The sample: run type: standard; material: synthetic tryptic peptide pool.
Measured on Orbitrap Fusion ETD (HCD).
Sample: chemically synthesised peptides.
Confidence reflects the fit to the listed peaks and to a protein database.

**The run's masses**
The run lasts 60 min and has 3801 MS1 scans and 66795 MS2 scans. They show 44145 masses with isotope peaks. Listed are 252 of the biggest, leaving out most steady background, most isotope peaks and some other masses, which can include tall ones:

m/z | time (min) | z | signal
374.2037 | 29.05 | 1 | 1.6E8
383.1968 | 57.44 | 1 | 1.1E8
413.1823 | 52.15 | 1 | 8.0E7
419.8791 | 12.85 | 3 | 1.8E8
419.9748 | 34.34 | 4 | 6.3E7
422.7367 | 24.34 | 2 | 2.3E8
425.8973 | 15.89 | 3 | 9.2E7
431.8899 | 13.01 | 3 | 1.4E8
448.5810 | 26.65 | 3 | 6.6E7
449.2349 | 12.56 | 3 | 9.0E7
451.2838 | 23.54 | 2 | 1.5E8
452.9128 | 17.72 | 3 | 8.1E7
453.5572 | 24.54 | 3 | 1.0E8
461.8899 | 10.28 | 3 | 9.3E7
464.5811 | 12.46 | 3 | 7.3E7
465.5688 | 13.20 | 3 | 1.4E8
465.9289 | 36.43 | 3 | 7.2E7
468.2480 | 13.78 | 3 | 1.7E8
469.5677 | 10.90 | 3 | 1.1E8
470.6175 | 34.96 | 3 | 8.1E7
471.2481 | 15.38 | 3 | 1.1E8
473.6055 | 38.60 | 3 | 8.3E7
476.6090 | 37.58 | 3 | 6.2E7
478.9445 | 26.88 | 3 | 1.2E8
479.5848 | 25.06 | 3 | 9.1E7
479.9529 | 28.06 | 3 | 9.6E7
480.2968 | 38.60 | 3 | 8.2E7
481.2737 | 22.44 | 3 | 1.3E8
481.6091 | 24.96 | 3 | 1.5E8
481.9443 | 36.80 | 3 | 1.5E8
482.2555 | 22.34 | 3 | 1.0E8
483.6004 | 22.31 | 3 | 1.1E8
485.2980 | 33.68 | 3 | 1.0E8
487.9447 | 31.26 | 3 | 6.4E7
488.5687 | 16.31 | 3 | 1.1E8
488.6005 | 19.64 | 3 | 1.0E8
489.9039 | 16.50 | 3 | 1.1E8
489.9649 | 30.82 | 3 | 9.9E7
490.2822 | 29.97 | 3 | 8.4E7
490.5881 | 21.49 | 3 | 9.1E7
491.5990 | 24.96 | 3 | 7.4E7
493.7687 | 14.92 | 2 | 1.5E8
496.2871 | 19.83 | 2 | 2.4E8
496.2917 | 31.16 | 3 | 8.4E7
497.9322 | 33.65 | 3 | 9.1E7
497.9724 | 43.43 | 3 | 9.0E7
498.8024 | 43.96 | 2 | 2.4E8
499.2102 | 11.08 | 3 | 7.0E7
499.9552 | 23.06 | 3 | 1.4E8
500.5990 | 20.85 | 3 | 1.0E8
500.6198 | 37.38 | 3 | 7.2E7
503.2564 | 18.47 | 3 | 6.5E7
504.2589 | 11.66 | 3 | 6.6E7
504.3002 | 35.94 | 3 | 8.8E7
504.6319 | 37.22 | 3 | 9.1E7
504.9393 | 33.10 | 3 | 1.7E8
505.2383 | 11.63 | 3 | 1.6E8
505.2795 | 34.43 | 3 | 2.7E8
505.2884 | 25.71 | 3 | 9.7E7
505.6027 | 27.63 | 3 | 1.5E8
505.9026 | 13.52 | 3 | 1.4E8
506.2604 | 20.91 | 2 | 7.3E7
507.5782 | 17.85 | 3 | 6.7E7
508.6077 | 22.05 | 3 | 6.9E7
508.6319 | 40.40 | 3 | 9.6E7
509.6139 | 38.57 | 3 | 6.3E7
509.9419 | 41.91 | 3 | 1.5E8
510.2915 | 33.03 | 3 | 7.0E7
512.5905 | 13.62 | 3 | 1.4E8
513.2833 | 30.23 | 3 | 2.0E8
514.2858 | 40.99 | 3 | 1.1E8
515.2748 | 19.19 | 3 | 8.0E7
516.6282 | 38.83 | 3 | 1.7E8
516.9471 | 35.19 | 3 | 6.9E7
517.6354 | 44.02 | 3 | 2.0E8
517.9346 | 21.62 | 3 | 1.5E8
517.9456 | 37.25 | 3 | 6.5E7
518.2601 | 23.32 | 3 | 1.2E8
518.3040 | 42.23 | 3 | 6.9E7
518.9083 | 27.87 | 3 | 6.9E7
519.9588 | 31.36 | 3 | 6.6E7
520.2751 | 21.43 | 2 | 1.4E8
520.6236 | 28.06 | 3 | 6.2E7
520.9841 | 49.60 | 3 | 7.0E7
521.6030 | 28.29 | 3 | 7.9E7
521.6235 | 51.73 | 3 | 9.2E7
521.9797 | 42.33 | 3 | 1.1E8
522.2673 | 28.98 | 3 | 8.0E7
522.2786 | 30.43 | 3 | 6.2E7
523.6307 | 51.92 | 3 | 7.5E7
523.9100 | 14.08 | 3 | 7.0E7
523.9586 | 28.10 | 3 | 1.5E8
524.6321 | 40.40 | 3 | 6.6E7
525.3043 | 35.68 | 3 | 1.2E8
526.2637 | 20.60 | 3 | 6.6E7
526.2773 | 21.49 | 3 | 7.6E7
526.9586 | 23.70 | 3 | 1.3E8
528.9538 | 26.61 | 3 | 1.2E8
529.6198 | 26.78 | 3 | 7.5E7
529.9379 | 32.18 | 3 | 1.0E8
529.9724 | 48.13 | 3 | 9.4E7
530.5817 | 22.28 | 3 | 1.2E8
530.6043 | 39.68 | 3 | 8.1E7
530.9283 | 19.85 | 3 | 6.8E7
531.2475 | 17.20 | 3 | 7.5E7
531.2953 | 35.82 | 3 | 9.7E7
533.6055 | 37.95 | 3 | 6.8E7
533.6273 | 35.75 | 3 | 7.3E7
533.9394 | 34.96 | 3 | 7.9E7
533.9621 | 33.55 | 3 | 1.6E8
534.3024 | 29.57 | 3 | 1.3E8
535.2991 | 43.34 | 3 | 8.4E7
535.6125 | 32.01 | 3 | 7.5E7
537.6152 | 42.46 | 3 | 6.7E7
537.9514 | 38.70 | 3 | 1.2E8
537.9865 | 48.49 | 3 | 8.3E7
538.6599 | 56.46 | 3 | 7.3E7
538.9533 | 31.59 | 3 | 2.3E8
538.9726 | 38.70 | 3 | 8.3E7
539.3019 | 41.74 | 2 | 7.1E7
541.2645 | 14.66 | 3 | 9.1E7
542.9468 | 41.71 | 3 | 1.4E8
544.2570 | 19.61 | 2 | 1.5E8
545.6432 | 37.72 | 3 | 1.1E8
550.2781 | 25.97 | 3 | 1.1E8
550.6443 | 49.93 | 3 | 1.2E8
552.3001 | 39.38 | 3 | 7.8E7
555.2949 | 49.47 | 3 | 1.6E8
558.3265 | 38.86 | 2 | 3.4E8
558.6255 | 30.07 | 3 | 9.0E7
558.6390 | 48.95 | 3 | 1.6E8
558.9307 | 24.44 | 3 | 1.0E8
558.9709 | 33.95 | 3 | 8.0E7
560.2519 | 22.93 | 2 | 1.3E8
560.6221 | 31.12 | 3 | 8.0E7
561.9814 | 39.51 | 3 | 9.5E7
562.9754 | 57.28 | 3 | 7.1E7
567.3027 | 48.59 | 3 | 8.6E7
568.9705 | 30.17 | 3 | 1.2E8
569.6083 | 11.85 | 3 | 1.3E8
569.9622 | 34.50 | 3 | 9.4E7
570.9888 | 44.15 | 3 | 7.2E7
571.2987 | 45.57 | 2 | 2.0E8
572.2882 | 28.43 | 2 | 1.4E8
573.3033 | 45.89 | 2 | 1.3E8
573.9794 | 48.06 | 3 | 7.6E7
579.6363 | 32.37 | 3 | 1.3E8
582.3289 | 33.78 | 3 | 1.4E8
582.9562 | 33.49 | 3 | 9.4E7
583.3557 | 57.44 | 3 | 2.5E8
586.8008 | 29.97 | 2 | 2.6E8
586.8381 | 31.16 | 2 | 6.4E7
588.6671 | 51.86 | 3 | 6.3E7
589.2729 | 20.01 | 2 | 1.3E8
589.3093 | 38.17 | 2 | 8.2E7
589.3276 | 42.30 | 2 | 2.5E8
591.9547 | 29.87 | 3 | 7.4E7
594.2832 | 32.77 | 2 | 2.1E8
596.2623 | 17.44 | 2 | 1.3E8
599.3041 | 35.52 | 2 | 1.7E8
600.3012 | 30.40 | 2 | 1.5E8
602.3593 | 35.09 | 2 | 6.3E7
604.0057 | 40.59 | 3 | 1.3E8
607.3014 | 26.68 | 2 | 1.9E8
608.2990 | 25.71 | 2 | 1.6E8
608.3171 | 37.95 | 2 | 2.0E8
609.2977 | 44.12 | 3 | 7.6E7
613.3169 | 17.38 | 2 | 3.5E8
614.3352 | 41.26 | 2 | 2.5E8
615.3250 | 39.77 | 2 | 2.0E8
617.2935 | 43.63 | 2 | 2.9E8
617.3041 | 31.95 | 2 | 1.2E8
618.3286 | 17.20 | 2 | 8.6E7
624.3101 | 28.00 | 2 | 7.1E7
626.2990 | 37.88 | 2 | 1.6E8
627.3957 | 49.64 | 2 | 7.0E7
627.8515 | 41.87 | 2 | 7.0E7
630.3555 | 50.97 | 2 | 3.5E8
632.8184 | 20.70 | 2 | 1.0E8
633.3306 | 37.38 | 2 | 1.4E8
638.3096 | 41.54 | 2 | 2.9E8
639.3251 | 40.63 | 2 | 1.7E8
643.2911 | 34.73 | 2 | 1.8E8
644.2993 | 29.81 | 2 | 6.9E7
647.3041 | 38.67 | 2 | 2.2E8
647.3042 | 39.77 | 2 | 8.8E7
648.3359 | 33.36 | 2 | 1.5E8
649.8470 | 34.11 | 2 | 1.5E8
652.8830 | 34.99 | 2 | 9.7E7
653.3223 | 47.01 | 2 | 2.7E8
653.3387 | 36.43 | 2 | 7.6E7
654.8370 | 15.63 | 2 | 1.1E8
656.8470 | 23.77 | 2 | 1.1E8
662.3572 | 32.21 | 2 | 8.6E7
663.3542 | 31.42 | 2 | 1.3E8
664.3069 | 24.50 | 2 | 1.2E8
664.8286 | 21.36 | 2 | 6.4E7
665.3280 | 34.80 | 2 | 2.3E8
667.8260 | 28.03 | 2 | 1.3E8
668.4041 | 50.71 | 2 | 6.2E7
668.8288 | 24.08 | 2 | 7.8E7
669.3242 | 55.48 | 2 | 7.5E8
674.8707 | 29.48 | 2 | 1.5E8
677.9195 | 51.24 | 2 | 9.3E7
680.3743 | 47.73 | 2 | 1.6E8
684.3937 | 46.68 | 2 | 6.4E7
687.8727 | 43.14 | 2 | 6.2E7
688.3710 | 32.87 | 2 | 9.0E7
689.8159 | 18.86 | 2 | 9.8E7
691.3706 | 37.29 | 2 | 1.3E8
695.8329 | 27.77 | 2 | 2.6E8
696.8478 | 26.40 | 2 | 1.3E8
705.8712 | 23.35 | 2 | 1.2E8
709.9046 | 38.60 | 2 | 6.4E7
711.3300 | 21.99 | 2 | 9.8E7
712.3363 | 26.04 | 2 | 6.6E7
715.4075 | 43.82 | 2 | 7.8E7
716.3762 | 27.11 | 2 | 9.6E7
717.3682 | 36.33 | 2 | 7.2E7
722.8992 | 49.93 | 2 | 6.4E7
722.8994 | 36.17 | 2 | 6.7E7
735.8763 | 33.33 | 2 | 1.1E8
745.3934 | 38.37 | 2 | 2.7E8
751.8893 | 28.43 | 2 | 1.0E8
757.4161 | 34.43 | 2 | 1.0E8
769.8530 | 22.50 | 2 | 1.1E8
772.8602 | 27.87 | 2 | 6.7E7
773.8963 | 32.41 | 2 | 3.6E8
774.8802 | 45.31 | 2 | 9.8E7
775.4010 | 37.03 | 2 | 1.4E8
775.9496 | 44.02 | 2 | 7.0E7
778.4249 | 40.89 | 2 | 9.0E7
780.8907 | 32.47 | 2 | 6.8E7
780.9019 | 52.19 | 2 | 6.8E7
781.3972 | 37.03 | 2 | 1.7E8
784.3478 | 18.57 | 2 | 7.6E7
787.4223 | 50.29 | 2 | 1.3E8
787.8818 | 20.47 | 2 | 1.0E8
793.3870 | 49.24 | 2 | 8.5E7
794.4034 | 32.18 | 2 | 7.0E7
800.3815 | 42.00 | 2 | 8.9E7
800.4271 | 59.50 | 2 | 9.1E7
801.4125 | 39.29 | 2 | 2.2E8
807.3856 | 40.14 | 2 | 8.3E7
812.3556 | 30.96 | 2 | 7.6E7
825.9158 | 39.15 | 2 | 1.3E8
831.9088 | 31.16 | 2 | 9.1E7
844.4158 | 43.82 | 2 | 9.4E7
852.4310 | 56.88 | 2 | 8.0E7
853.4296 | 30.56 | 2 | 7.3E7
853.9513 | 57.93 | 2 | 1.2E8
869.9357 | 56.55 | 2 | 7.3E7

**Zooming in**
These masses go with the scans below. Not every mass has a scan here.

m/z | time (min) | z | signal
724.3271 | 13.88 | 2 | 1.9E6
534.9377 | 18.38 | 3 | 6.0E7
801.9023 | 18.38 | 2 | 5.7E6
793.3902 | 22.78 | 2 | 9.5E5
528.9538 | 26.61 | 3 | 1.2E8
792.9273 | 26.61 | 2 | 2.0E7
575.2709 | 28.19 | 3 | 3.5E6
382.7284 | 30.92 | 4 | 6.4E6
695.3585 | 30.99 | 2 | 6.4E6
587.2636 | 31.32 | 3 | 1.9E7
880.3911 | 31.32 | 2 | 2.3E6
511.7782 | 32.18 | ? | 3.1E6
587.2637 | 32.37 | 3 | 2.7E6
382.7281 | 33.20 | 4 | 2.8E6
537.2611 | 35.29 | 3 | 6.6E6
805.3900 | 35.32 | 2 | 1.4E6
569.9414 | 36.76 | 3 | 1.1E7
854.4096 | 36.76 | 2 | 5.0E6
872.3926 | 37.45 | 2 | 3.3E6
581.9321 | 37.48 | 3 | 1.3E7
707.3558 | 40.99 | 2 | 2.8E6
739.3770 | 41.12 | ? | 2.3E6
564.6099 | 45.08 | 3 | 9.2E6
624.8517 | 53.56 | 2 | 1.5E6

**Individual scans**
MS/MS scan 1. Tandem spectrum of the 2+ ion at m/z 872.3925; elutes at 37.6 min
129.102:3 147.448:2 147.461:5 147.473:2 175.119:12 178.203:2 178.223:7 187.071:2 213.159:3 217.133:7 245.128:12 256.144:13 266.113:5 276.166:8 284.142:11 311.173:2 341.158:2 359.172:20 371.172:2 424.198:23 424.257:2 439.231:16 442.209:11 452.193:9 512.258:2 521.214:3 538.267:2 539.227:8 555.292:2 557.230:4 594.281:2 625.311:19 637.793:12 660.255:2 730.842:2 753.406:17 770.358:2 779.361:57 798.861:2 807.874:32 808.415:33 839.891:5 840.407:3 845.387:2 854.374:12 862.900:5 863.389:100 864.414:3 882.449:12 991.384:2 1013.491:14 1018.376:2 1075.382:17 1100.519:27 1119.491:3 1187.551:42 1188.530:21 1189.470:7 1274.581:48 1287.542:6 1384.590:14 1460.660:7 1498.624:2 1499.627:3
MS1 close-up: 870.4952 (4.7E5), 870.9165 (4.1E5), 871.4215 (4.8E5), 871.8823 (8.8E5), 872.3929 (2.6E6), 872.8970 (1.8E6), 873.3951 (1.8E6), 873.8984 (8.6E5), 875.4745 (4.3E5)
Likeliest peptide: EGPWSSSMEKWYTR
How sure: very high, 99%
Peaks accounted for:
* 175.119 = y1+
* 187.071 = b2+
* 256.144 = PW-CO internal
* 266.113 = b3-H2O+
* 276.166 = y2+
* 284.142 = PW internal
* 341.158 = GPW internal
* 371.172 = PWS internal
* 439.231 = y3+
* 452.193 = b4-H2O+
* 539.227 = b5-H2O+
* 557.230 = b5+
* 594.281 = y9++
* 625.311 = y4+
* 637.793 = y10++
* 730.842 = y11++
* 753.406 = y5+
* 770.358 = y12-H2O++
* 779.361 = y12++
* 798.861 = y13-H2O++
* 807.874 = y13++
* 863.389 = precursor-H2O++
* 882.449 = y6+
* 991.384 = b9+
* 1013.491 = y7+
* 1100.519 = y8+
* 1119.491 = b10+
* 1187.551 = y9+
* 1274.581 = y10+
* 1287.542 = b11-H2O+
* 1460.660 = y11+

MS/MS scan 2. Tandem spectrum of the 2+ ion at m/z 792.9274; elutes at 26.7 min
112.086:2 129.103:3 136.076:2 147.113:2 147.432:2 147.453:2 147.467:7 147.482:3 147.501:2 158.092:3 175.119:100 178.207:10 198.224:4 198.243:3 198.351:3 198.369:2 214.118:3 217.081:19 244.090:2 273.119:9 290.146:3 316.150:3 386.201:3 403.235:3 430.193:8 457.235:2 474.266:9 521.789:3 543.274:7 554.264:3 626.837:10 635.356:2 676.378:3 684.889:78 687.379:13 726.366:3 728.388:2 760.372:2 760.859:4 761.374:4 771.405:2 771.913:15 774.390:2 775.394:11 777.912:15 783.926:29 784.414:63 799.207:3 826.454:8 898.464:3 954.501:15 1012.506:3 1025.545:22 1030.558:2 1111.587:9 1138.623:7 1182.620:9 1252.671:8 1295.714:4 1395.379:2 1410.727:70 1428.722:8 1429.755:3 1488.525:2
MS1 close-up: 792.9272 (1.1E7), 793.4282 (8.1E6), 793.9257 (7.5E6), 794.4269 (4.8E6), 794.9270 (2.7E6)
Likeliest peptide: SEVNLAQRNVALDR
How sure: very high, 99%
Peaks accounted for:
* 112.086 = Imm-R-NH3
* 158.092 = y1-NH3+
* 175.119 = y1+
* 214.118 = VN internal
* 217.081 = b2+
* 273.119 = y2-NH3+
* 290.146 = y2+
* 316.150 = b3+
* 386.201 = y3-NH3+
* 403.235 = y3+
* 430.193 = b4+
* 457.235 = y4-NH3+
* 474.266 = y4+
* 521.789 = y9++
* 543.274 = b5+
* 626.837 = y11-NH3++
* 635.356 = y11++
* 676.378 = y12-NH3++
* 684.889 = y12++
* 687.379 = y6+
* 783.926 = precursor-H2O++
* 784.414 = precursor-NH3++
* 826.454 = y7-NH3+
* 898.464 = b8+
* 954.501 = y8-NH3+
* 1012.506 = b9+
* 1025.545 = y9-NH3+
* 1111.587 = b10+
* 1138.623 = y10-NH3+
* 1182.620 = b11+
* 1252.671 = y11-NH3+
* 1295.714 = b12+
* 1410.727 = b13+

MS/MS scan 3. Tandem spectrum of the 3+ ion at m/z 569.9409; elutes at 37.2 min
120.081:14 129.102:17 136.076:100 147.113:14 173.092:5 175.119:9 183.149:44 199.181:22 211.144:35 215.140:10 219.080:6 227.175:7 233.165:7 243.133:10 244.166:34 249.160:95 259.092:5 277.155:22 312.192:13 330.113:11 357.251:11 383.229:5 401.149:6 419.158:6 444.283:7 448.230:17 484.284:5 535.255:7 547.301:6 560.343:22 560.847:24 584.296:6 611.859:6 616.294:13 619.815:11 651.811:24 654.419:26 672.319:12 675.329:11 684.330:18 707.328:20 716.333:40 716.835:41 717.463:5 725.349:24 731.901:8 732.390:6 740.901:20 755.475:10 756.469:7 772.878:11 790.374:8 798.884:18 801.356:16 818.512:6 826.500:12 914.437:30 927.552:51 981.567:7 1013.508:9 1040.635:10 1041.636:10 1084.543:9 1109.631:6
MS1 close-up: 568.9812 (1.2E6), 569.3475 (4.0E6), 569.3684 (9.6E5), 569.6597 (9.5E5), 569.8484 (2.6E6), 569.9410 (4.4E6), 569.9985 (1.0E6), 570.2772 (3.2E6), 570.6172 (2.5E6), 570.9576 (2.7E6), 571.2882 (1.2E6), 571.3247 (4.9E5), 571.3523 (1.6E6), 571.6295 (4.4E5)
Likeliest peptide: YLEAM[+15.9949]AVIEHMQEK
How sure: very high, 99%
Peaks accounted for:
* 129.102 = y1-H2O+
* 136.076 = Imm-Y
* 147.113 = y1+
* 215.140 = LE-CO internal
* 219.080 = AM[+15.9949] internal
* 243.133 = LE internal
* 249.160 = a2+
* 277.155 = b2+
* 419.158 = EAM[+15.9949]A internal
* 535.255 = y4+
* 584.296 = y10-CH4SO++
* 616.294 = y10++
* 619.815 = y11-CH4SO++
* 651.811 = y11++
* 672.319 = y5+
* 684.330 = y12-CH4SO++
* 707.328 = y12-H2O++
* 716.333 = y12++
* 716.835 = b12++
* 772.878 = y13++
* 801.356 = y6+
* 914.437 = y7+
* 1013.508 = y8+
* 1084.543 = y9+
Apparently also in the isolation window: LIEEIQYTSIKTIR [z=3] - y1+ 175.119, b2+ 227.175, y6+ 717.463, y7+ 818.512, y8+ 981.567, y9+ 1109.631

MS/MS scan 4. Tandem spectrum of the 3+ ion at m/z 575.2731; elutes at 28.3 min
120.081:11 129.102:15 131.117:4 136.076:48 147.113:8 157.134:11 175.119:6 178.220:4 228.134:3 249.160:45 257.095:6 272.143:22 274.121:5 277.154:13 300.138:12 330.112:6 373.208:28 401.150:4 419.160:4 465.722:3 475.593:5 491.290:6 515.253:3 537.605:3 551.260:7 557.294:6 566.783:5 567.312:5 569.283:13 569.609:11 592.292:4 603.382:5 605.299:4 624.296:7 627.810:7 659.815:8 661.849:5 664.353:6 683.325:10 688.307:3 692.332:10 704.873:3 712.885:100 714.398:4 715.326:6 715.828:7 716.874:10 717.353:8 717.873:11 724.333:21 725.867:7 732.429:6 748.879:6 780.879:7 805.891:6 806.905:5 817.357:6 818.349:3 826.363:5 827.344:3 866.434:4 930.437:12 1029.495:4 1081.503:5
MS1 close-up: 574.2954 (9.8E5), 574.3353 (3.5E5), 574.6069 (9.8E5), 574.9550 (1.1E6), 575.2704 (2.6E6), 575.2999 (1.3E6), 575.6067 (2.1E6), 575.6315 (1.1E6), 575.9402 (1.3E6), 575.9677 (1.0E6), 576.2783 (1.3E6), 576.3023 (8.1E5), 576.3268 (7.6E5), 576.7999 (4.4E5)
Relative to scan 3, the neutral mass is about 16.00 Da heavier. The peaks in common include scan 3's b2+ and y1+. Moved by the same mass: that scan's y4+ to 551.260, y5+ to 688.307, y6+ to 817.357, y7+ to 930.437, y8+ to 1029.495.
Likeliest peptide: YLEAM[+15.9949]AVIEHM[+15.9949]QEK
How sure: very high, 99%
Peaks accounted for:
* 129.102 = y1-H2O+
* 136.076 = Imm-Y
* 147.113 = y1+
* 249.160 = a2+
* 277.154 = b2+
* 419.160 = EAM[+15.9949]A internal
* 465.722 = y7++
* 515.253 = y8++
* 551.260 = y4+
* 569.283 = precursor-H2O+++
* 569.609 = precursor-NH3+++
* 592.292 = y10-CH4SO++
* 624.296 = y10++
* 627.810 = y11-CH4SO++
* 659.815 = y11++
* 688.307 = y5+
* 692.332 = y12-CH4SO++
* 715.326 = y12-H2O++
* 715.828 = b12-H2O++
* 724.333 = y12++
* 748.879 = y13-CH4SO++
* 780.879 = y13++
* 817.357 = y6+
* 818.349 = y6+ M+1
* 866.434 = y7-CH4SO+
* 930.437 = y7+
* 1029.495 = y8+

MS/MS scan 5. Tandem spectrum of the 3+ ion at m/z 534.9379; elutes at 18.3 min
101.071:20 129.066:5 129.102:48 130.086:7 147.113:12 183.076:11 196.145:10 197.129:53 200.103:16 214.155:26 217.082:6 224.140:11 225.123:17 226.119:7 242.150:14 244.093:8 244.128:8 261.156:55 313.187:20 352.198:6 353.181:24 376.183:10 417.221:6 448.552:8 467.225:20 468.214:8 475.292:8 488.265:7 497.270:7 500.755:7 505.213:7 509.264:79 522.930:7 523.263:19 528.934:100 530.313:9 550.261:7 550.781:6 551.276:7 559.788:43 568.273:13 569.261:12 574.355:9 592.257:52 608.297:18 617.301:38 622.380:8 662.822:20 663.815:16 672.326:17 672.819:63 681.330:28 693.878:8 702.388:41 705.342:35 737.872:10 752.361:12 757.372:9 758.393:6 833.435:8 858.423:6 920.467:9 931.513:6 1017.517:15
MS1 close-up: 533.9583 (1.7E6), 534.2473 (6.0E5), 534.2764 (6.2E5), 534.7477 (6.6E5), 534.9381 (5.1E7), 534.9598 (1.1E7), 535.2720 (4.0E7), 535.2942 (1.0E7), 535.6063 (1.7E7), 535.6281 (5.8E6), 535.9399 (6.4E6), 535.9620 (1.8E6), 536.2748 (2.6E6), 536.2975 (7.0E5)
Likeliest peptide: QLQDTPSKISEDNK
How sure: very high, 99%
Peaks accounted for:
* 101.071 = a1+
* 129.102 = y1-H2O+
* 130.086 = y1-NH3+
* 147.113 = y1+
* 214.155 = a2+
* 217.082 = DT internal
* 224.140 = b2-H2O+
* 225.123 = b2-NH3+
* 242.150 = b2+
* 244.093 = QD internal
* 244.128 = y2-NH3+
* 261.156 = y2+
* 313.187 = PSK internal
* 352.198 = b3-H2O+
* 376.183 = y3+
* 417.221 = y7++
* 467.225 = b4-H2O+
* 497.270 = b9-H2O++
* 500.755 = y9-NH3++
* 509.264 = y9++
* 528.934 = precursor-H2O+++
* 550.781 = y10-H2O++
* 551.276 = y10-NH3++
* 559.788 = y10++
* 568.273 = b5-H2O+
* 569.261 = b5-NH3+
* 592.257 = y5+
* 608.297 = y11-H2O++
* 617.301 = y11++
* 662.822 = b12-H2O++
* 672.326 = y12-H2O++
* 672.819 = y12-NH3++
* 681.330 = y12++
* 705.342 = y6+
* 737.872 = y13++
* 752.361 = b7-H2O+
* 833.435 = y7+
* 920.467 = y8+
* 1017.517 = y9+

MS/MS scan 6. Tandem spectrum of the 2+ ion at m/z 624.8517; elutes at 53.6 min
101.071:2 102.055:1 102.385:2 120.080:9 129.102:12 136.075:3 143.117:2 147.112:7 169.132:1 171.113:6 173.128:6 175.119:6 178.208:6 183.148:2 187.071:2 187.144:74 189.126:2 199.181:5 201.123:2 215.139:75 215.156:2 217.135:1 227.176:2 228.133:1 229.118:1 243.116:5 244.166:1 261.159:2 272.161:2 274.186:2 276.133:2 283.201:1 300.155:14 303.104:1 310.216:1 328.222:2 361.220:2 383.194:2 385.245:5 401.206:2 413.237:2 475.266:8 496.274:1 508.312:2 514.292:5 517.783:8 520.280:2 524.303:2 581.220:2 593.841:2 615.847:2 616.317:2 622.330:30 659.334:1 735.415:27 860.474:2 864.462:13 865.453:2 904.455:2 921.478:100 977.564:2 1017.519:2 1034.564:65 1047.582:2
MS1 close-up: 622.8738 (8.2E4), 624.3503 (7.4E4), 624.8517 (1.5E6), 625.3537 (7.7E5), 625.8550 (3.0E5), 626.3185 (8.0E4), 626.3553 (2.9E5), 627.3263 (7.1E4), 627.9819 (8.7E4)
Likeliest peptide: TLIGEIFNSVR
How sure: very high, 99%
Peaks accounted for:
* 102.055 = Imm-E
* 120.080 = Imm-F
* 143.117 = IG-CO internal
* 171.113 = IG internal
* 175.119 = y1+
* 187.071 = GE internal
* 187.144 = a2+
* 199.181 = LI-CO internal
* 215.139 = b2+
* 227.176 = LI internal
* 261.159 = IF internal
* 274.186 = y2+
* 300.155 = IGE internal
* 310.216 = b3-H2O+
* 328.222 = b3+
* 361.220 = y3+
* 385.245 = b4+
* 413.237 = LIGE internal
* 475.266 = y4+
* 496.274 = b5-H2O+
* 514.292 = b5+
* 517.783 = y9++
* 615.847 = precursor-H2O++
* 622.330 = y5+
* 735.415 = y6+
* 864.462 = y7+
* 865.453 = y7+ M+1
* 904.455 = y8-NH3+
* 921.478 = y8+
* 1034.564 = y9+

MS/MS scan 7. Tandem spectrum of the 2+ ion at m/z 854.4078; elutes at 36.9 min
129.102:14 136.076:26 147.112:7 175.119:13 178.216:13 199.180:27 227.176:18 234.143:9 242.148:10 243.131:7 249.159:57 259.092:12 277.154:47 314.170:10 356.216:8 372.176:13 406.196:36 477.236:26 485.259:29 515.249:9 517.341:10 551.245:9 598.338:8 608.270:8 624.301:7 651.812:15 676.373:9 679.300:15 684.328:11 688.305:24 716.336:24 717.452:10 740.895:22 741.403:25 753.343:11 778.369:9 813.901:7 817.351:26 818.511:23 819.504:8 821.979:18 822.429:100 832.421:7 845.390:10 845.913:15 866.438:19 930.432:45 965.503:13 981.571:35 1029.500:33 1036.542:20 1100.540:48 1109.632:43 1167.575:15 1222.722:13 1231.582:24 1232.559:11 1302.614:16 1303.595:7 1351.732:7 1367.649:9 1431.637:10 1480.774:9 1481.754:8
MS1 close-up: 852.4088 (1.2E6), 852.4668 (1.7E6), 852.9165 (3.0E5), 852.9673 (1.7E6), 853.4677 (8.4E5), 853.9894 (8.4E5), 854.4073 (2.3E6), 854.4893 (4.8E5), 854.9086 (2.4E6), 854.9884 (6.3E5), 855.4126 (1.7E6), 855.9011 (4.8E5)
The same neutral mass as scan 3, in a different charge state and at about the same time. A modification may sit on another residue here, which would move the fragments between the two sites. Recurring here: that scan's b2+, y1+, y11++ and y12++.
Likeliest peptide: YLEAMAVIEHM[+15.9949]QEK
How sure: very high, 99%
Peaks accounted for:
* 129.102 = y1-H2O+
* 136.076 = Imm-Y
* 147.112 = y1+
* 243.131 = LE internal
* 249.159 = a2+
* 277.154 = b2+
* 314.170 = LEA internal
* 406.196 = b3+
* 477.236 = b4+
* 515.249 = y8++
* 551.245 = y4+
* 608.270 = b5+
* 624.301 = y5-CH4SO+
* 651.812 = y11++
* 679.300 = b6+
* 684.328 = y12-CH4SO++
* 688.305 = y5+
* 716.336 = y12++
* 753.343 = y6-CH4SO+
* 778.369 = b7+
* 817.351 = y6+
* 845.390 = precursor-H2O++
* 845.913 = precursor-NH3++
* 866.438 = y7-CH4SO+
* 930.432 = y7+
* 965.503 = y8-CH4SO+
* 1029.500 = y8+
* 1036.542 = y9-CH4SO+
* 1100.540 = y9+
* 1167.575 = y10-CH4SO+
* 1231.582 = y10+
* 1302.614 = y11+
* 1367.649 = y12-CH4SO+
* 1431.637 = y12+
Apparently also in the isolation window: LIEEIQYTSIKTIR [z=2] - y1+ 175.119, b2+ 227.176, b3+ 356.216, b4+ 485.259, y4+ 517.341, b5+ 598.338, y6+ 717.452, y7+ 818.511, y8+ 981.571, y9+ 1109.632, y10+ 1222.722

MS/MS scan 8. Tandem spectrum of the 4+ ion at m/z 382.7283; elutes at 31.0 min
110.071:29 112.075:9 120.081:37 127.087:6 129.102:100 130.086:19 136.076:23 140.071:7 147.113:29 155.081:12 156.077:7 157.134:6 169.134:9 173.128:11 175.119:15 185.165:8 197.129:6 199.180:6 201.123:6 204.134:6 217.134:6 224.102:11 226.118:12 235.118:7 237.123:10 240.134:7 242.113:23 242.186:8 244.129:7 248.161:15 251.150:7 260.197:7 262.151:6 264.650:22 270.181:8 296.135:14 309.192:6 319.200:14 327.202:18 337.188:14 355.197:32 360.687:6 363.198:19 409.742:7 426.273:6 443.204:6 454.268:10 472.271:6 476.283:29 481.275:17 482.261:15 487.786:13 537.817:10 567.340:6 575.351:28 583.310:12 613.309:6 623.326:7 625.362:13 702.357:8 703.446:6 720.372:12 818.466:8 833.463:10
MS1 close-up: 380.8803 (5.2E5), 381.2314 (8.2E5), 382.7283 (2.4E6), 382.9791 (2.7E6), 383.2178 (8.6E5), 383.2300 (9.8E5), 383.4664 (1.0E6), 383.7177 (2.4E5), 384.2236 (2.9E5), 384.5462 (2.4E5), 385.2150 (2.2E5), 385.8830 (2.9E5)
Likeliest peptide: PGSLVLKIHTYATK
How sure: very high, 99%
Peaks accounted for:
* 110.071 = Imm-H
* 127.087 = a2+
* 129.102 = y1-H2O+
* 130.086 = y1-NH3+
* 136.076 = Imm-Y
* 147.113 = y1+
* 155.081 = b2+
* 224.102 = b3-H2O+
* 242.113 = b3+
* 248.161 = y2+
* 319.200 = y3+
* 327.202 = a4+
* 337.188 = b4-H2O+
* 355.197 = b4+
* 360.687 = y6++
* 426.273 = a5+
* 454.268 = b5+
* 472.271 = y8-H2O++
* 481.275 = y8++
* 482.261 = y4+
* 537.817 = y9++
* 583.310 = y5+
* 702.357 = y6-H2O+
* 720.372 = y6+
* 833.463 = y7+

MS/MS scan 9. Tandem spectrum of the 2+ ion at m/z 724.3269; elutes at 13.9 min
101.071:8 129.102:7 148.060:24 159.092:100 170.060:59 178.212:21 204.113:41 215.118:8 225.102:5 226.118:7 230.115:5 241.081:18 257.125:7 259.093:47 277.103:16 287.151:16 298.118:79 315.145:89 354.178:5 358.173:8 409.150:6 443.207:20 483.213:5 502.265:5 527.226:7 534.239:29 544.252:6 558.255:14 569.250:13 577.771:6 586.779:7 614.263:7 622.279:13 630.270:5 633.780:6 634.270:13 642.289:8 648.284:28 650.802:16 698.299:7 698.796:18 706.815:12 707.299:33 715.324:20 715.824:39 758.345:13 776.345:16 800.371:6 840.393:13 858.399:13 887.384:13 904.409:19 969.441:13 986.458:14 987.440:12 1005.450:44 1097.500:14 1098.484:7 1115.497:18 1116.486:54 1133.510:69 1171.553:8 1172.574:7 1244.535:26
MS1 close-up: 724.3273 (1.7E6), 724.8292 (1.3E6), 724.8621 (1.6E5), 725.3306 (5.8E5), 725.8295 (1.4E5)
Likeliest peptide: WQQTQQNKEEE
How sure: very high, 99%
Peaks accounted for:
* 101.071 = Imm-Q
* 148.060 = y1+
* 159.092 = Imm-W
* 230.115 = QT internal
* 257.125 = QQ internal
* 259.093 = y2-H2O+
* 277.103 = y2+
* 287.151 = a2+
* 298.118 = b2-NH3+
* 315.145 = b2+
* 358.173 = QQT internal
* 443.207 = b3+
* 527.226 = b4-NH3+
* 534.239 = y4+
* 544.252 = b4+
* 558.255 = y9-H2O++
* 577.771 = b9-NH3++
* 622.279 = y10-H2O++
* 630.270 = y5-H2O+
* 642.289 = b10-NH3++
* 648.284 = y5+
* 650.802 = b10++
* 715.324 = precursor-H2O++
* 776.345 = y6+
* 800.371 = b6+
* 887.384 = y7-NH3+
* 904.409 = y7+
* 987.440 = y8-H2O+
* 1005.450 = y8+
* 1115.497 = y9-H2O+
* 1116.486 = y9-NH3+
* 1133.510 = y9+
* 1171.553 = b9+
* 1172.574 = b9+ M+1
* 1244.535 = y10-NH3+

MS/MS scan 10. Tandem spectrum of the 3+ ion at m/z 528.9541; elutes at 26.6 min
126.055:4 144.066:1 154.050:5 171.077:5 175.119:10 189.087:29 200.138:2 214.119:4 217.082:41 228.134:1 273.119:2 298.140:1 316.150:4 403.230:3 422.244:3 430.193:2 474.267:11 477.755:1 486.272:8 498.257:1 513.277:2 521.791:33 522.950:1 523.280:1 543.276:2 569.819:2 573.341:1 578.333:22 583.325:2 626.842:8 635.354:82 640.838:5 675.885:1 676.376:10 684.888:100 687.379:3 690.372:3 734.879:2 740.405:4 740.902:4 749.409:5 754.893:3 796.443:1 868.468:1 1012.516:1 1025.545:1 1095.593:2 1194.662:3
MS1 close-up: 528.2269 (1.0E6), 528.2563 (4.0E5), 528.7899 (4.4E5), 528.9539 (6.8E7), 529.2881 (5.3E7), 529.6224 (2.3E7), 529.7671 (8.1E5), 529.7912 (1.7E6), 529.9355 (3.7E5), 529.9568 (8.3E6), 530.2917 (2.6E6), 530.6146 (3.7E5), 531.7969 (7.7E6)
Same neutral mass as scan 2, in a different charge state and at about the same time. Shared peaks include scan 2's b9+, y1+, y3+, y4+, y6+, y9++, y11++ and y12++.
Likeliest peptide: SEVNLAQRNVALDR
How sure: very high, 99%
Peaks accounted for:
* 175.119 = y1+
* 189.087 = a2+
* 200.138 = NL-CO internal
* 214.119 = VN internal
* 217.082 = b2+
* 228.134 = NL internal
* 273.119 = y2-NH3+
* 298.140 = b3-H2O+
* 316.150 = b3+
* 403.230 = y3+
* 422.244 = y7++
* 430.193 = b4+
* 474.267 = y4+
* 477.755 = y8-NH3++
* 486.272 = y8++
* 513.277 = y9-NH3++
* 521.791 = y9++
* 522.950 = precursor-H2O+++
* 523.280 = precursor-NH3+++
* 543.276 = b5+
* 569.819 = y10-NH3++
* 573.341 = y5+
* 578.333 = y10++
* 626.842 = y11-NH3++
* 635.354 = y11++
* 675.885 = y12-H2O++
* 676.376 = y12-NH3++
* 684.888 = y12++
* 687.379 = y6+
* 740.405 = y13-H2O++
* 740.902 = y13-NH3++
* 749.409 = y13++
* 1012.516 = b9+
* 1025.545 = y9-NH3+

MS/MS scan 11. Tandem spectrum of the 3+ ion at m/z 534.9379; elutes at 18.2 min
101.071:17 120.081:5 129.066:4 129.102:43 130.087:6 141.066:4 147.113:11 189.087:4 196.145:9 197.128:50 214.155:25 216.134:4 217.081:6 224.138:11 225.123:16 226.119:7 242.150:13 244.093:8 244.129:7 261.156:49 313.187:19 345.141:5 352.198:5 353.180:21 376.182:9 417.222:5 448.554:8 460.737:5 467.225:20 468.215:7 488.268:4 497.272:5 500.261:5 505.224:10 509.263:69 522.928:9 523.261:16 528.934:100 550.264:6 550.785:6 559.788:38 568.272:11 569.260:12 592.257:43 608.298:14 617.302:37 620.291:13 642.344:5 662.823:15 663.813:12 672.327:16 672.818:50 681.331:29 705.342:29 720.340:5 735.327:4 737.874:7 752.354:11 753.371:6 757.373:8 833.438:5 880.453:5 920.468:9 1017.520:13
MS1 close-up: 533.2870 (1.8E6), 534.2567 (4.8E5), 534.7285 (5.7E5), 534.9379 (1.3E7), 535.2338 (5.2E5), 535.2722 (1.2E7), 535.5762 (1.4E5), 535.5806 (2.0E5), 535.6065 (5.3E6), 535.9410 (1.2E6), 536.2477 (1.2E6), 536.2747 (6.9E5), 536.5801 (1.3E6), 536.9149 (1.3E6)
The same precursor as scan 5 and at about the same time. Recurring here: scan 5's y7++, y8+, y9+, y9++, y10++, y11++, y12++ and y13++.
Likeliest peptide: QLQDTPSKISEDNK
How sure: very high, 99%
Peaks accounted for:
* 101.071 = a1+
* 129.102 = y1-H2O+
* 130.087 = y1-NH3+
* 147.113 = y1+
* 189.087 = DT-CO internal
* 214.155 = a2+
* 216.134 = SK internal
* 217.081 = DT internal
* 224.138 = b2-H2O+
* 225.123 = b2-NH3+
* 242.150 = b2+
* 244.093 = QD internal
* 244.129 = y2-NH3+
* 261.156 = y2+
* 313.187 = PSK internal
* 345.141 = QDT internal
* 352.198 = b3-H2O+
* 376.182 = y3+
* 417.222 = y7++
* 460.737 = y8++
* 467.225 = b4-H2O+
* 497.272 = b9-H2O++
* 500.261 = y9-H2O++
* 505.224 = y4+
* 509.263 = y9++
* 528.934 = precursor-H2O+++
* 550.785 = y10-H2O++
* 559.788 = y10++
* 568.272 = b5-H2O+
* 569.260 = b5-NH3+
* 592.257 = y5+
* 608.298 = y11-H2O++
* 617.302 = y11++
* 642.344 = PSKISE internal
* 662.823 = b12-H2O++
* 672.327 = y12-H2O++
* 672.818 = y12-NH3++
* 681.331 = y12++
* 705.342 = y6+
* 720.340 = b13-NH3++
* 737.874 = y13++
* 752.354 = b7-H2O+
* 833.438 = y7+
* 880.453 = b8-H2O+
* 920.468 = y8+
* 1017.520 = y9+

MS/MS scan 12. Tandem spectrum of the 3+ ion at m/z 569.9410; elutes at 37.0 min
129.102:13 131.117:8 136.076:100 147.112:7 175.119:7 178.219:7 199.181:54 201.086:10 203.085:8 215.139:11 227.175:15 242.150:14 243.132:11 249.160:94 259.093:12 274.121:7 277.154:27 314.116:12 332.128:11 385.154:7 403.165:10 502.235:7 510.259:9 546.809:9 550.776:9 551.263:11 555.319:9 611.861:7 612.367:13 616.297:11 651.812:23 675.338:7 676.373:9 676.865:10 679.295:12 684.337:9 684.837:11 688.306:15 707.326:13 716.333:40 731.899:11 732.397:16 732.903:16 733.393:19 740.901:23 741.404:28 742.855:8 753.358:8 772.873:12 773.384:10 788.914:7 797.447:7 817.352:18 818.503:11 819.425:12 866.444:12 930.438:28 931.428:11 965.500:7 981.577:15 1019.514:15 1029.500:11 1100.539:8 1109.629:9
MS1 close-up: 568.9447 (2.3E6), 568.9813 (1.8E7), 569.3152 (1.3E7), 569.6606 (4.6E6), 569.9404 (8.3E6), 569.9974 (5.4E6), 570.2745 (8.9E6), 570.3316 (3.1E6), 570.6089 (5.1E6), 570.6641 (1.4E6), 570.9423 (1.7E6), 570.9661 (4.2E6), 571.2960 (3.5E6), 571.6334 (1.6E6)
The same neutral mass as scan 7, in a different charge state and at about the same time. The peaks in common include that scan's y1+, y5+, y6+, y7+, y8+, y9+, y11++ and y12++.
Likeliest peptide: YLEAMAVIEHM[+15.9949]QEK
How sure: very high, 99%
Peaks accounted for:
* 129.102 = y1-H2O+
* 136.076 = Imm-Y
* 147.112 = y1+
* 201.086 = EA internal
* 203.085 = AM internal
* 215.139 = LE-CO internal
* 243.132 = LE internal
* 249.160 = a2+
* 274.121 = AMA internal
* 277.154 = b2+
* 314.116 = EAM-H2O internal
* 332.128 = EAM internal
* 403.165 = EAMA internal
* 550.776 = y9++
* 616.297 = y10++
* 651.812 = y11++
* 684.337 = y12-CH4SO++
* 684.837 = y12-CH4SO++ M+1
* 688.306 = y5+
* 707.326 = y12-H2O++
* 716.333 = y12++
* 753.358 = y6-CH4SO+
* 772.873 = y13++
* 773.384 = y13++ M+1
* 817.352 = y6+
* 866.444 = y7-CH4SO+
* 930.438 = y7+
* 931.428 = y7+ M+1
* 965.500 = y8-CH4SO+
* 1029.500 = y8+
* 1100.539 = y9+

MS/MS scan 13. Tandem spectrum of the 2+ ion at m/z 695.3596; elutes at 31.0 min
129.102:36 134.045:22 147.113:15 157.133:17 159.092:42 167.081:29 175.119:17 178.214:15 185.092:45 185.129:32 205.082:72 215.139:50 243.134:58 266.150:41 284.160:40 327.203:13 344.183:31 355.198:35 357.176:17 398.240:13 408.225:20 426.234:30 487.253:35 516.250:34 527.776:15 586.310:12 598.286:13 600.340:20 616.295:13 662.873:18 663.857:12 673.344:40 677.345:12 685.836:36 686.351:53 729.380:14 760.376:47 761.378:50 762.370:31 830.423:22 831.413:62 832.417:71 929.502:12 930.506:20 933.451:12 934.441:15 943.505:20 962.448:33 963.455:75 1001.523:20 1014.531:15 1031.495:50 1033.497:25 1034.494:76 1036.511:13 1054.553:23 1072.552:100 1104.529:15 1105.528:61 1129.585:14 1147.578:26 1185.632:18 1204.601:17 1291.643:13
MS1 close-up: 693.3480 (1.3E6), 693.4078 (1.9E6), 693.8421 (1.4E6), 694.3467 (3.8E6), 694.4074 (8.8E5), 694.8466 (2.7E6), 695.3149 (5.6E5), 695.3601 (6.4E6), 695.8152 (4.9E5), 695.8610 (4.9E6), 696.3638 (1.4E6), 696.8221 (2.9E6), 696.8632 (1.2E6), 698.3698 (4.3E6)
Likeliest peptide: IETLEKESAALAD
How sure: very high, 99%
Peaks accounted for:
* 134.045 = y1+
* 205.082 = y2+
* 215.139 = a2+
* 243.134 = b2+
* 327.203 = AALA internal
* 344.183 = b3+
* 527.776 = b10-H2O++
* 586.310 = b5+
* 686.351 = precursor-H2O++
* 933.451 = y9+
* 1001.523 = b9+
* 1054.553 = b10-H2O+
* 1072.552 = b10+
* 1129.585 = y11-H2O+
* 1147.578 = y11+
* 1185.632 = b11+

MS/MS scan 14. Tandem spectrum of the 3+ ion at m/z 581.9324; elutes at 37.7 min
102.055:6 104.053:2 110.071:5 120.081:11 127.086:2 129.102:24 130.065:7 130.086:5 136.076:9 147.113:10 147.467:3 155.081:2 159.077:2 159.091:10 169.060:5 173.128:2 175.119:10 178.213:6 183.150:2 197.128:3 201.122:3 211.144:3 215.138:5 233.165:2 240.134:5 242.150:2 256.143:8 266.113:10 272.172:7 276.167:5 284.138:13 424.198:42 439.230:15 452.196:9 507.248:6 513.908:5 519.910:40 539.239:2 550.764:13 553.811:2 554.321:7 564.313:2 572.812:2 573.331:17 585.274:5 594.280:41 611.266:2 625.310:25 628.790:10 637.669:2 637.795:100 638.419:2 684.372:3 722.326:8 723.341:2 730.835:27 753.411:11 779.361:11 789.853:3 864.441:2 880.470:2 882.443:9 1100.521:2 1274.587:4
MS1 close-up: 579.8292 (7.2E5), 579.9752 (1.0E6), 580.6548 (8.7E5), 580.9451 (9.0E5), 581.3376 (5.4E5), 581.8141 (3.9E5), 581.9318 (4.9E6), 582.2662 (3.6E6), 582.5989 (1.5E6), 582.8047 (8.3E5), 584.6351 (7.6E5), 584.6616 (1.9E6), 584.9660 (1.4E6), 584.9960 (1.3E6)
Same neutral mass as scan 1, at another charge and at about the same time. Recurring here: that scan's y5+, y6+, y8+, y9++, y10+, y10++, y11++ and y12++.
Likeliest peptide: EGPWSSSMEKWYTR
How sure: very high, 99%
Peaks accounted for:
* 102.055 = a1+
* 104.053 = Imm-M
* 127.086 = GP-CO internal
* 136.076 = Imm-Y
* 155.081 = GP internal
* 159.077 = a2+
* 159.091 = Imm-W
* 169.060 = b2-H2O+
* 175.119 = y1+
* 256.143 = PW-CO internal
* 266.113 = b3-H2O+
* 276.167 = y2+
* 284.138 = PW internal
* 439.230 = y3+
* 452.196 = b4-H2O+
* 507.248 = y7++
* 519.910 = y12+++
* 550.764 = y8++
* 585.274 = y9-H2O++
* 594.280 = y9++
* 625.310 = y4+
* 628.790 = y10-H2O++
* 637.795 = y10++
* 722.326 = y11-NH3++
* 730.835 = y11++
* 753.411 = y5+
* 779.361 = y12++
* 864.441 = y6-H2O+
* 882.443 = y6+
* 1100.521 = y8+
* 1274.587 = y10+

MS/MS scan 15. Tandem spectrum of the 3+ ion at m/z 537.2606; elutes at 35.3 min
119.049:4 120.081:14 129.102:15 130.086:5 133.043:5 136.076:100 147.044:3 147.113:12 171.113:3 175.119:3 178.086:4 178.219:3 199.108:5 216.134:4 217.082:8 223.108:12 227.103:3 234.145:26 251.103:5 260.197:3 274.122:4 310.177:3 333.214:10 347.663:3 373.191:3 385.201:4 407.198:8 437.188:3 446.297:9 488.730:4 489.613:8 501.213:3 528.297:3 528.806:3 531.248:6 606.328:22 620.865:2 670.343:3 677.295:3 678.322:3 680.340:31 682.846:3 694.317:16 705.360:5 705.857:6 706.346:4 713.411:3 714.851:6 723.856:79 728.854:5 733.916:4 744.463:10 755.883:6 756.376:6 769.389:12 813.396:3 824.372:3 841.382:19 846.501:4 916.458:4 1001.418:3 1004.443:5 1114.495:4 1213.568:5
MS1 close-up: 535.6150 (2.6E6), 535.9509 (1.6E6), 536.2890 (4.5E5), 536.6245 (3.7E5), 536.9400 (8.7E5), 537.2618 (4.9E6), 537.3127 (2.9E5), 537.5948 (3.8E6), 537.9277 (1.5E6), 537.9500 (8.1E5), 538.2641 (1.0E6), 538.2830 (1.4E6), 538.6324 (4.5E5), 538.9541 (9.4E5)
Likeliest peptide: YSARTDFYC[+57.0215]LVSK
How sure: very high, 99%
Peaks accounted for:
* 120.081 = Imm-F
* 129.102 = y1-H2O+
* 130.086 = y1-NH3+
* 133.043 = Imm-C(cam)
* 136.076 = Imm-Y
* 147.113 = y1+
* 216.134 = y2-H2O+
* 217.082 = TD internal
* 223.108 = a2+
* 234.145 = y2+
* 251.103 = b2+
* 274.122 = C[+57.0215]L internal
* 333.214 = y3+
* 347.663 = b6++
* 373.191 = C[+57.0215]LV internal
* 385.201 = y6++
* 437.188 = YC[+57.0215]L internal
* 446.297 = y4+
* 606.328 = y5+
* 677.295 = b6-NH3+
* 680.340 = y11++
* 694.317 = b6+
* 714.851 = y12-H2O++
* 723.856 = y12++
* 769.389 = y6+
* 813.396 = a7+
* 841.382 = b7+
* 916.458 = y7+
* 1004.443 = b8+

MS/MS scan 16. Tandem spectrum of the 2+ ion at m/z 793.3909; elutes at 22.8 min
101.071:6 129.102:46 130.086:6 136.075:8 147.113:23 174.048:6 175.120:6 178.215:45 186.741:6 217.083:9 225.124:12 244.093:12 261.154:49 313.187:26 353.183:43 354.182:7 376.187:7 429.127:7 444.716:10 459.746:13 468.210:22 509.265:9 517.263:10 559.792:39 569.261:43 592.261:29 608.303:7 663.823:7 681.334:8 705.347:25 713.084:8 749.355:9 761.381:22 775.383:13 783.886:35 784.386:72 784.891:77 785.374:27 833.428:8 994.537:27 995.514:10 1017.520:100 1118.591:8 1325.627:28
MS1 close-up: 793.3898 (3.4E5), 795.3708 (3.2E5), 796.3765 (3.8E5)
Against scan 5, this peptide measures about 17.02 Da lighter. Recurring here: scan 5's y3+, y5+, y6+, y7+, y9+, y9++, y10++ and y12++. Moved by the same mass: scan 5's b2+ to 225.124.
Likeliest peptide: [-17.0265]-QLQDTPSKISEDNK
How sure: very high, 99%
Peaks accounted for:
* 101.071 = Imm-Q
* 129.102 = y1-H2O+
* 130.086 = y1-NH3+
* 147.113 = y1+
* 217.083 = DT internal
* 225.124 = b2+
* 244.093 = QD internal
* 261.154 = y2+
* 313.187 = PSK internal
* 353.183 = b3+
* 354.182 = b3+ M+1
* 376.187 = y3+
* 468.210 = b4+
* 509.265 = y9++
* 559.792 = y10++
* 569.261 = b5+
* 592.261 = y5+
* 608.303 = y11-H2O++
* 681.334 = y12++
* 705.347 = y6+
* 784.386 = precursor-H2O++
* 784.891 = precursor-NH3++
* 833.428 = y7+
* 994.537 = b9+
* 1017.520 = y9+
* 1118.591 = y10+
* 1325.627 = b12+

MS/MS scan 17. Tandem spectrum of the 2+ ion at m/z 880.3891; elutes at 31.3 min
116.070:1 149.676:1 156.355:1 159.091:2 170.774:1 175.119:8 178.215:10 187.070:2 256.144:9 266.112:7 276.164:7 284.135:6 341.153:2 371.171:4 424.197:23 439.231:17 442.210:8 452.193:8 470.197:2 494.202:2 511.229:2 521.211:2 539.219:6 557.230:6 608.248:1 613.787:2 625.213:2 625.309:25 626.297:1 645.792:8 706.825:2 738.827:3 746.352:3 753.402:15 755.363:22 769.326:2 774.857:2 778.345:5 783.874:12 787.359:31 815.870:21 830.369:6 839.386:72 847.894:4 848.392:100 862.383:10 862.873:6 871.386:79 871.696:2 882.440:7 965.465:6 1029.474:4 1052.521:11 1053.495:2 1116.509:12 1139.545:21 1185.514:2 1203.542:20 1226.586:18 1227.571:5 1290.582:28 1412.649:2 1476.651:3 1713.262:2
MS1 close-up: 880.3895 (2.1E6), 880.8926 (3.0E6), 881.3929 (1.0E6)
Against scan 14, the neutral mass is about 15.99 Da heavier. Recurring here: scan 14's y1+, y2+, y3+, y4+, y5+ and y6+. Moved by the same mass, divided by the ion's charge: scan 14's y8+ to 1116.509, y10+ to 1290.582, y10++ to 645.792, y11++ to 738.827, y12++ to 787.359.
Likeliest peptide: EGPWSSSM[+15.9949]EKWYTR
How sure: very high, 99%
Peaks accounted for:
* 159.091 = Imm-W
* 175.119 = y1+
* 187.070 = b2+
* 256.144 = PW-CO internal
* 266.112 = b3-H2O+
* 276.164 = y2+
* 284.135 = PW internal
* 371.171 = PWS internal
* 439.231 = y3+
* 442.210 = a4+
* 452.193 = b4-H2O+
* 470.197 = b4+
* 539.219 = b5-H2O+
* 557.230 = b5+
* 613.787 = y10-CH4SO++
* 625.309 = y4+
* 645.792 = y10++
* 706.825 = y11-CH4SO++
* 738.827 = y11++
* 753.402 = y5+
* 755.363 = y12-CH4SO++
* 778.345 = y12-H2O++
* 783.874 = y13-CH4SO++
* 787.359 = y12++
* 815.870 = y13++
* 848.392 = precursor-CH4SO++
* 871.386 = precursor-H2O++
* 882.440 = y6+
* 1029.474 = y7+
* 1052.521 = y8-CH4SO+
* 1116.509 = y8+
* 1139.545 = y9-CH4SO+
* 1185.514 = y9-H2O+
* 1203.542 = y9+
* 1226.586 = y10-CH4SO+
* 1227.571 = y10-CH4SO+ M+1
* 1290.582 = y10+
* 1412.649 = y11-CH4SO+
* 1476.651 = y11+

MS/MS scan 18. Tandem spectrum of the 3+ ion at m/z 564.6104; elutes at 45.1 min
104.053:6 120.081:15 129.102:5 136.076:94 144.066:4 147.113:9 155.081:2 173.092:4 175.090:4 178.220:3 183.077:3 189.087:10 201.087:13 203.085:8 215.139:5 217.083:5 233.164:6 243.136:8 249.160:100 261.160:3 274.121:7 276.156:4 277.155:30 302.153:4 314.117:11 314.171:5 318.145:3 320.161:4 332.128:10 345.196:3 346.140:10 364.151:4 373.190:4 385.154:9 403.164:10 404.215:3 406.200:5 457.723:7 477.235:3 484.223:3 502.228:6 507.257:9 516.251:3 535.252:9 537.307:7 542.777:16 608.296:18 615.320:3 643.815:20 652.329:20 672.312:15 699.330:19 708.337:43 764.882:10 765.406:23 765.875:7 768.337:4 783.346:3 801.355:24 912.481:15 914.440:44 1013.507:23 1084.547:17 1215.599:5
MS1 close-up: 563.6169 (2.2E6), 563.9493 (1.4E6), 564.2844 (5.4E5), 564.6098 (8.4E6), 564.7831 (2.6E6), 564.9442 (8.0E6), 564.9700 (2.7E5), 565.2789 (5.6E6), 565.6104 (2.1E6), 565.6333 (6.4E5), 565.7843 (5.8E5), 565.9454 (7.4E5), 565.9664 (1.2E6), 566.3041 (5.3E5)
Compared with scan 3, this peptide measures about 15.99 Da lighter. The peaks in common include that scan's b2+, y1+, y4+, y5+, y6+, y7+, y8+ and y9+. Shifted by that mass, divided by the ion's charge: scan 3's y11++ to 643.815, y12++ to 708.337, y13++ to 764.882.
Likeliest peptide: YLEAMAVIEHMQEK
How sure: very high, 99%
Peaks accounted for:
* 104.053 = Imm-M
* 129.102 = y1-H2O+
* 136.076 = Imm-Y
* 147.113 = y1+
* 173.092 = EA-CO internal
* 175.090 = AM-CO internal
* 183.077 = EA-H2O internal
* 201.087 = EA internal
* 203.085 = AM internal
* 215.139 = LE-CO internal
* 243.136 = LE internal
* 249.160 = a2+
* 274.121 = AMA internal
* 276.156 = y2+
* 277.155 = b2+
* 302.153 = MAV internal
* 314.117 = EAM-H2O internal
* 314.171 = LEA internal
* 332.128 = EAM internal
* 373.190 = AMAV internal
* 403.164 = EAMA internal
* 404.215 = y3+
* 406.200 = b3+
* 457.723 = y7++
* 477.235 = b4+
* 507.257 = y8++
* 535.252 = y4+
* 542.777 = y9++
* 643.815 = y11++
* 672.312 = y5+
* 699.330 = y12-H2O++
* 708.337 = y12++
* 764.882 = y13++
* 783.346 = y6-H2O+
* 801.355 = y6+
* 914.440 = y7+
* 1013.507 = y8+
* 1084.547 = y9+

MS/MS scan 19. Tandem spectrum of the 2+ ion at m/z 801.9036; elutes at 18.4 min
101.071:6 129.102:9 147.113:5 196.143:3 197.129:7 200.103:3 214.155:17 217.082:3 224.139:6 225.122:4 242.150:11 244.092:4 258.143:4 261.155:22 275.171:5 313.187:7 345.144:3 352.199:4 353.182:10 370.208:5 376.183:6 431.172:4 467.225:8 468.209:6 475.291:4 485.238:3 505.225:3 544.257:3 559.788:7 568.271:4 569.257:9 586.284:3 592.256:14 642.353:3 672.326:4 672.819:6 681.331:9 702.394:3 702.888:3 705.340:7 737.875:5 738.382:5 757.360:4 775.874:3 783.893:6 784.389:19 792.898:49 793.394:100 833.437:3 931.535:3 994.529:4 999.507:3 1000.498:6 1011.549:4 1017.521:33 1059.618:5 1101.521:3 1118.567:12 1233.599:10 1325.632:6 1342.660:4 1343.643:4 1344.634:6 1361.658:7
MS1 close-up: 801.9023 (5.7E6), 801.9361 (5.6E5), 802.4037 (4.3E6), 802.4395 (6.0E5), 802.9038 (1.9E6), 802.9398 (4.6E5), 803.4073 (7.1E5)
The same neutral mass as scan 5, in a different charge state and at about the same time. The peaks in common include that scan's y3+, y5+, y6+, y7+, y9+, y10++, y12++ and y13++.
Likeliest peptide: QLQDTPSKISEDNK
How sure: very high, 99%
Peaks accounted for:
* 101.071 = a1+
* 129.102 = y1-H2O+
* 147.113 = y1+
* 214.155 = a2+
* 217.082 = DT internal
* 224.139 = b2-H2O+
* 225.122 = b2-NH3+
* 242.150 = b2+
* 244.092 = QD internal
* 261.155 = y2+
* 313.187 = PSK internal
* 345.144 = QDT internal
* 352.199 = b3-H2O+
* 353.182 = b3-NH3+
* 370.208 = b3+
* 376.183 = y3+
* 467.225 = b4-H2O+
* 468.209 = b4-NH3+
* 485.238 = b4+
* 505.225 = y4+
* 559.788 = y10++
* 568.271 = b5-H2O+
* 569.257 = b5-NH3+
* 586.284 = b5+
* 592.256 = y5+
* 642.353 = PSKISE internal
* 672.326 = y12-H2O++
* 672.819 = y12-NH3++
* 681.331 = y12++
* 705.340 = y6+
* 737.875 = y13++
* 738.382 = y13++ M+1
* 792.898 = precursor-H2O++
* 793.394 = precursor-NH3++
* 833.437 = y7+
* 994.529 = b9-NH3+
* 999.507 = y9-H2O+
* 1000.498 = y9-NH3+
* 1011.549 = b9+
* 1017.521 = y9+
* 1118.567 = y10+
* 1233.599 = y11+
* 1325.632 = b12-NH3+
* 1342.660 = b12+
* 1343.643 = y12-H2O+
* 1344.634 = y12-NH3+
* 1361.658 = y12+

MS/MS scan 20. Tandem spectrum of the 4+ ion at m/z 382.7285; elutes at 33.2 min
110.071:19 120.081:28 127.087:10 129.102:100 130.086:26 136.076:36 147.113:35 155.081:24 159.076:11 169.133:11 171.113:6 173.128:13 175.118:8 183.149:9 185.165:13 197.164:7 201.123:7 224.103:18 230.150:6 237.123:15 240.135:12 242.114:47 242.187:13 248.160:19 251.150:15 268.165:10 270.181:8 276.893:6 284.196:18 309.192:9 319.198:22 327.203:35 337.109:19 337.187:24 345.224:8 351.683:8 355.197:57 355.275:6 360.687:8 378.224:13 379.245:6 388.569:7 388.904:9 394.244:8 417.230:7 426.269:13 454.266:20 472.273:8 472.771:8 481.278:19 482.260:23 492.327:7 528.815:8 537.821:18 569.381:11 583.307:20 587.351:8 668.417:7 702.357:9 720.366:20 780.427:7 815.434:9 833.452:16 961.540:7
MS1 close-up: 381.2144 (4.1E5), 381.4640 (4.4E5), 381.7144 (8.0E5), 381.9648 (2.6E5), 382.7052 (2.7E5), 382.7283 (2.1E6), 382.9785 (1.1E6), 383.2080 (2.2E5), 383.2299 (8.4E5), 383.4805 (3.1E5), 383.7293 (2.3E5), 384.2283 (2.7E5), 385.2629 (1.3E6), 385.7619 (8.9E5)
Same precursor as scan 8, but 2 min later. Shared peaks include that scan's y3+, y4+, y5+, y6+, y6++, y7+, y8++ and y9++.
Likeliest peptide: PGSLVLKIHTYATK
How sure: very high, 99%
Peaks accounted for:
* 110.071 = Imm-H
* 127.087 = a2+
* 129.102 = y1-H2O+
* 130.086 = y1-NH3+
* 136.076 = Imm-Y
* 147.113 = y1+
* 155.081 = b2+
* 173.128 = SL-CO internal
* 201.123 = SL internal
* 224.103 = b3-H2O+
* 230.150 = y2-H2O+
* 242.114 = b3+
* 242.187 = LK internal
* 248.160 = y2+
* 251.150 = IH internal
* 319.198 = y3+
* 327.203 = a4+
* 337.187 = b4-H2O+
* 351.683 = y6-H2O++
* 355.197 = b4+
* 355.275 = LKI internal
* 360.687 = y6++
* 378.224 = precursor-H2O++++
* 379.245 = KIH internal
* 417.230 = y7++
* 426.269 = a5+
* 454.266 = b5+
* 472.273 = y8-H2O++
* 472.771 = y8-H2O++ M+1
* 481.278 = y8++
* 482.260 = y4+
* 492.327 = LKIH internal
* 528.815 = y9-H2O++
* 537.821 = y9++
* 583.307 = y5+
* 587.351 = y10++
* 702.357 = y6-H2O+
* 720.366 = y6+
* 815.434 = y7-H2O+
* 833.452 = y7+
* 961.540 = y8+

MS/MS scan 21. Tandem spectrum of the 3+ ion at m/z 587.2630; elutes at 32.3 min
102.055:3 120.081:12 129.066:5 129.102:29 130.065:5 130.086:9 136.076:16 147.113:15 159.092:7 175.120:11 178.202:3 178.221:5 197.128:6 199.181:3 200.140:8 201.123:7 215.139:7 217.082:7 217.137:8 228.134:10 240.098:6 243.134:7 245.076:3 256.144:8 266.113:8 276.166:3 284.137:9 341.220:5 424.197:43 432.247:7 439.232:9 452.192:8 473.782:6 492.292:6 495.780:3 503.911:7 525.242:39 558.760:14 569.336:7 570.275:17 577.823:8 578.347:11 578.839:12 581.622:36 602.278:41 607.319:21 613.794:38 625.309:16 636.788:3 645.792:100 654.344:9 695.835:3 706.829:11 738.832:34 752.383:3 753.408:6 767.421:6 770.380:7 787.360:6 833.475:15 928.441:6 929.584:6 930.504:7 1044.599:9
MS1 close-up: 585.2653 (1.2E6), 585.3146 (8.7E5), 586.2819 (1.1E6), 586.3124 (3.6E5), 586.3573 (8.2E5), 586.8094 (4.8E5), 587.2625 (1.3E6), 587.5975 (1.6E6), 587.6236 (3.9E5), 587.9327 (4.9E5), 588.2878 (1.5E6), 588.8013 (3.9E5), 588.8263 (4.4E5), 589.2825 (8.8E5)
Same neutral mass as scan 17, in a different charge state. Recurring here: that scan's y1+, y2+, y3+, y4+, y5+, y10++, y11++ and y12++.
Likeliest peptide: EGPWSSSM[+15.9949]EKWYTR
How sure: very high, 99%
Peaks accounted for:
* 102.055 = a1+
* 136.076 = Imm-Y
* 159.092 = Imm-W
* 175.120 = y1+
* 266.113 = b3-H2O+
* 276.166 = y2+
* 439.232 = y3+
* 452.192 = b4-H2O+
* 525.242 = y12+++
* 558.760 = y8++
* 570.275 = y9-CH4SO++
* 602.278 = y9++
* 613.794 = y10-CH4SO++
* 625.309 = y4+
* 636.788 = y10-H2O++
* 645.792 = y10++
* 706.829 = y11-CH4SO++
* 738.832 = y11++
* 753.408 = y5+
* 787.360 = y12++

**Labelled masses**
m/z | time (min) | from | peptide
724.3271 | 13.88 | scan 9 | WQQTQQNKEEE
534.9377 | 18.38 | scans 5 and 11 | QLQDTPSKISEDNK
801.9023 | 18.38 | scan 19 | QLQDTPSKISEDNK
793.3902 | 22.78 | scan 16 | [-17.0265]-QLQDTPSKISEDNK
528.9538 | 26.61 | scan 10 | SEVNLAQRNVALDR
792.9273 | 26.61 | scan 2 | SEVNLAQRNVALDR
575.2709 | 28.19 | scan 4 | YLEAM[+15.9949]AVIEHM[+15.9949]QEK
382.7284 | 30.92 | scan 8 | PGSLVLKIHTYATK
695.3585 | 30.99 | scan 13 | IETLEKESAALAD
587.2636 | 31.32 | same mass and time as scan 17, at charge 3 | EGPWSSSM[+15.9949]EKWYTR
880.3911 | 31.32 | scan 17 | EGPWSSSM[+15.9949]EKWYTR
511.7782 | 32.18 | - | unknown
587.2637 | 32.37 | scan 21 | EGPWSSSM[+15.9949]EKWYTR
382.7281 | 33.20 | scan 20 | PGSLVLKIHTYATK
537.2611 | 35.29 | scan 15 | YSARTDFYC[+57.0215]LVSK
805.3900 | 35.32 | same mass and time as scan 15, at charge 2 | YSARTDFYC[+57.0215]LVSK
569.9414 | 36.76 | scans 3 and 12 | YLEAM[+15.9949]AVIEHMQEK
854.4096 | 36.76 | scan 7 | YLEAMAVIEHM[+15.9949]QEK
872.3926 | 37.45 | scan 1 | EGPWSSSMEKWYTR
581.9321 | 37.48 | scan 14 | EGPWSSSMEKWYTR
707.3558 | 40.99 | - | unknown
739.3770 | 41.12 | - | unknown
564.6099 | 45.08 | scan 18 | YLEAMAVIEHMQEK
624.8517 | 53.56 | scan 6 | TLIGEIFNSVR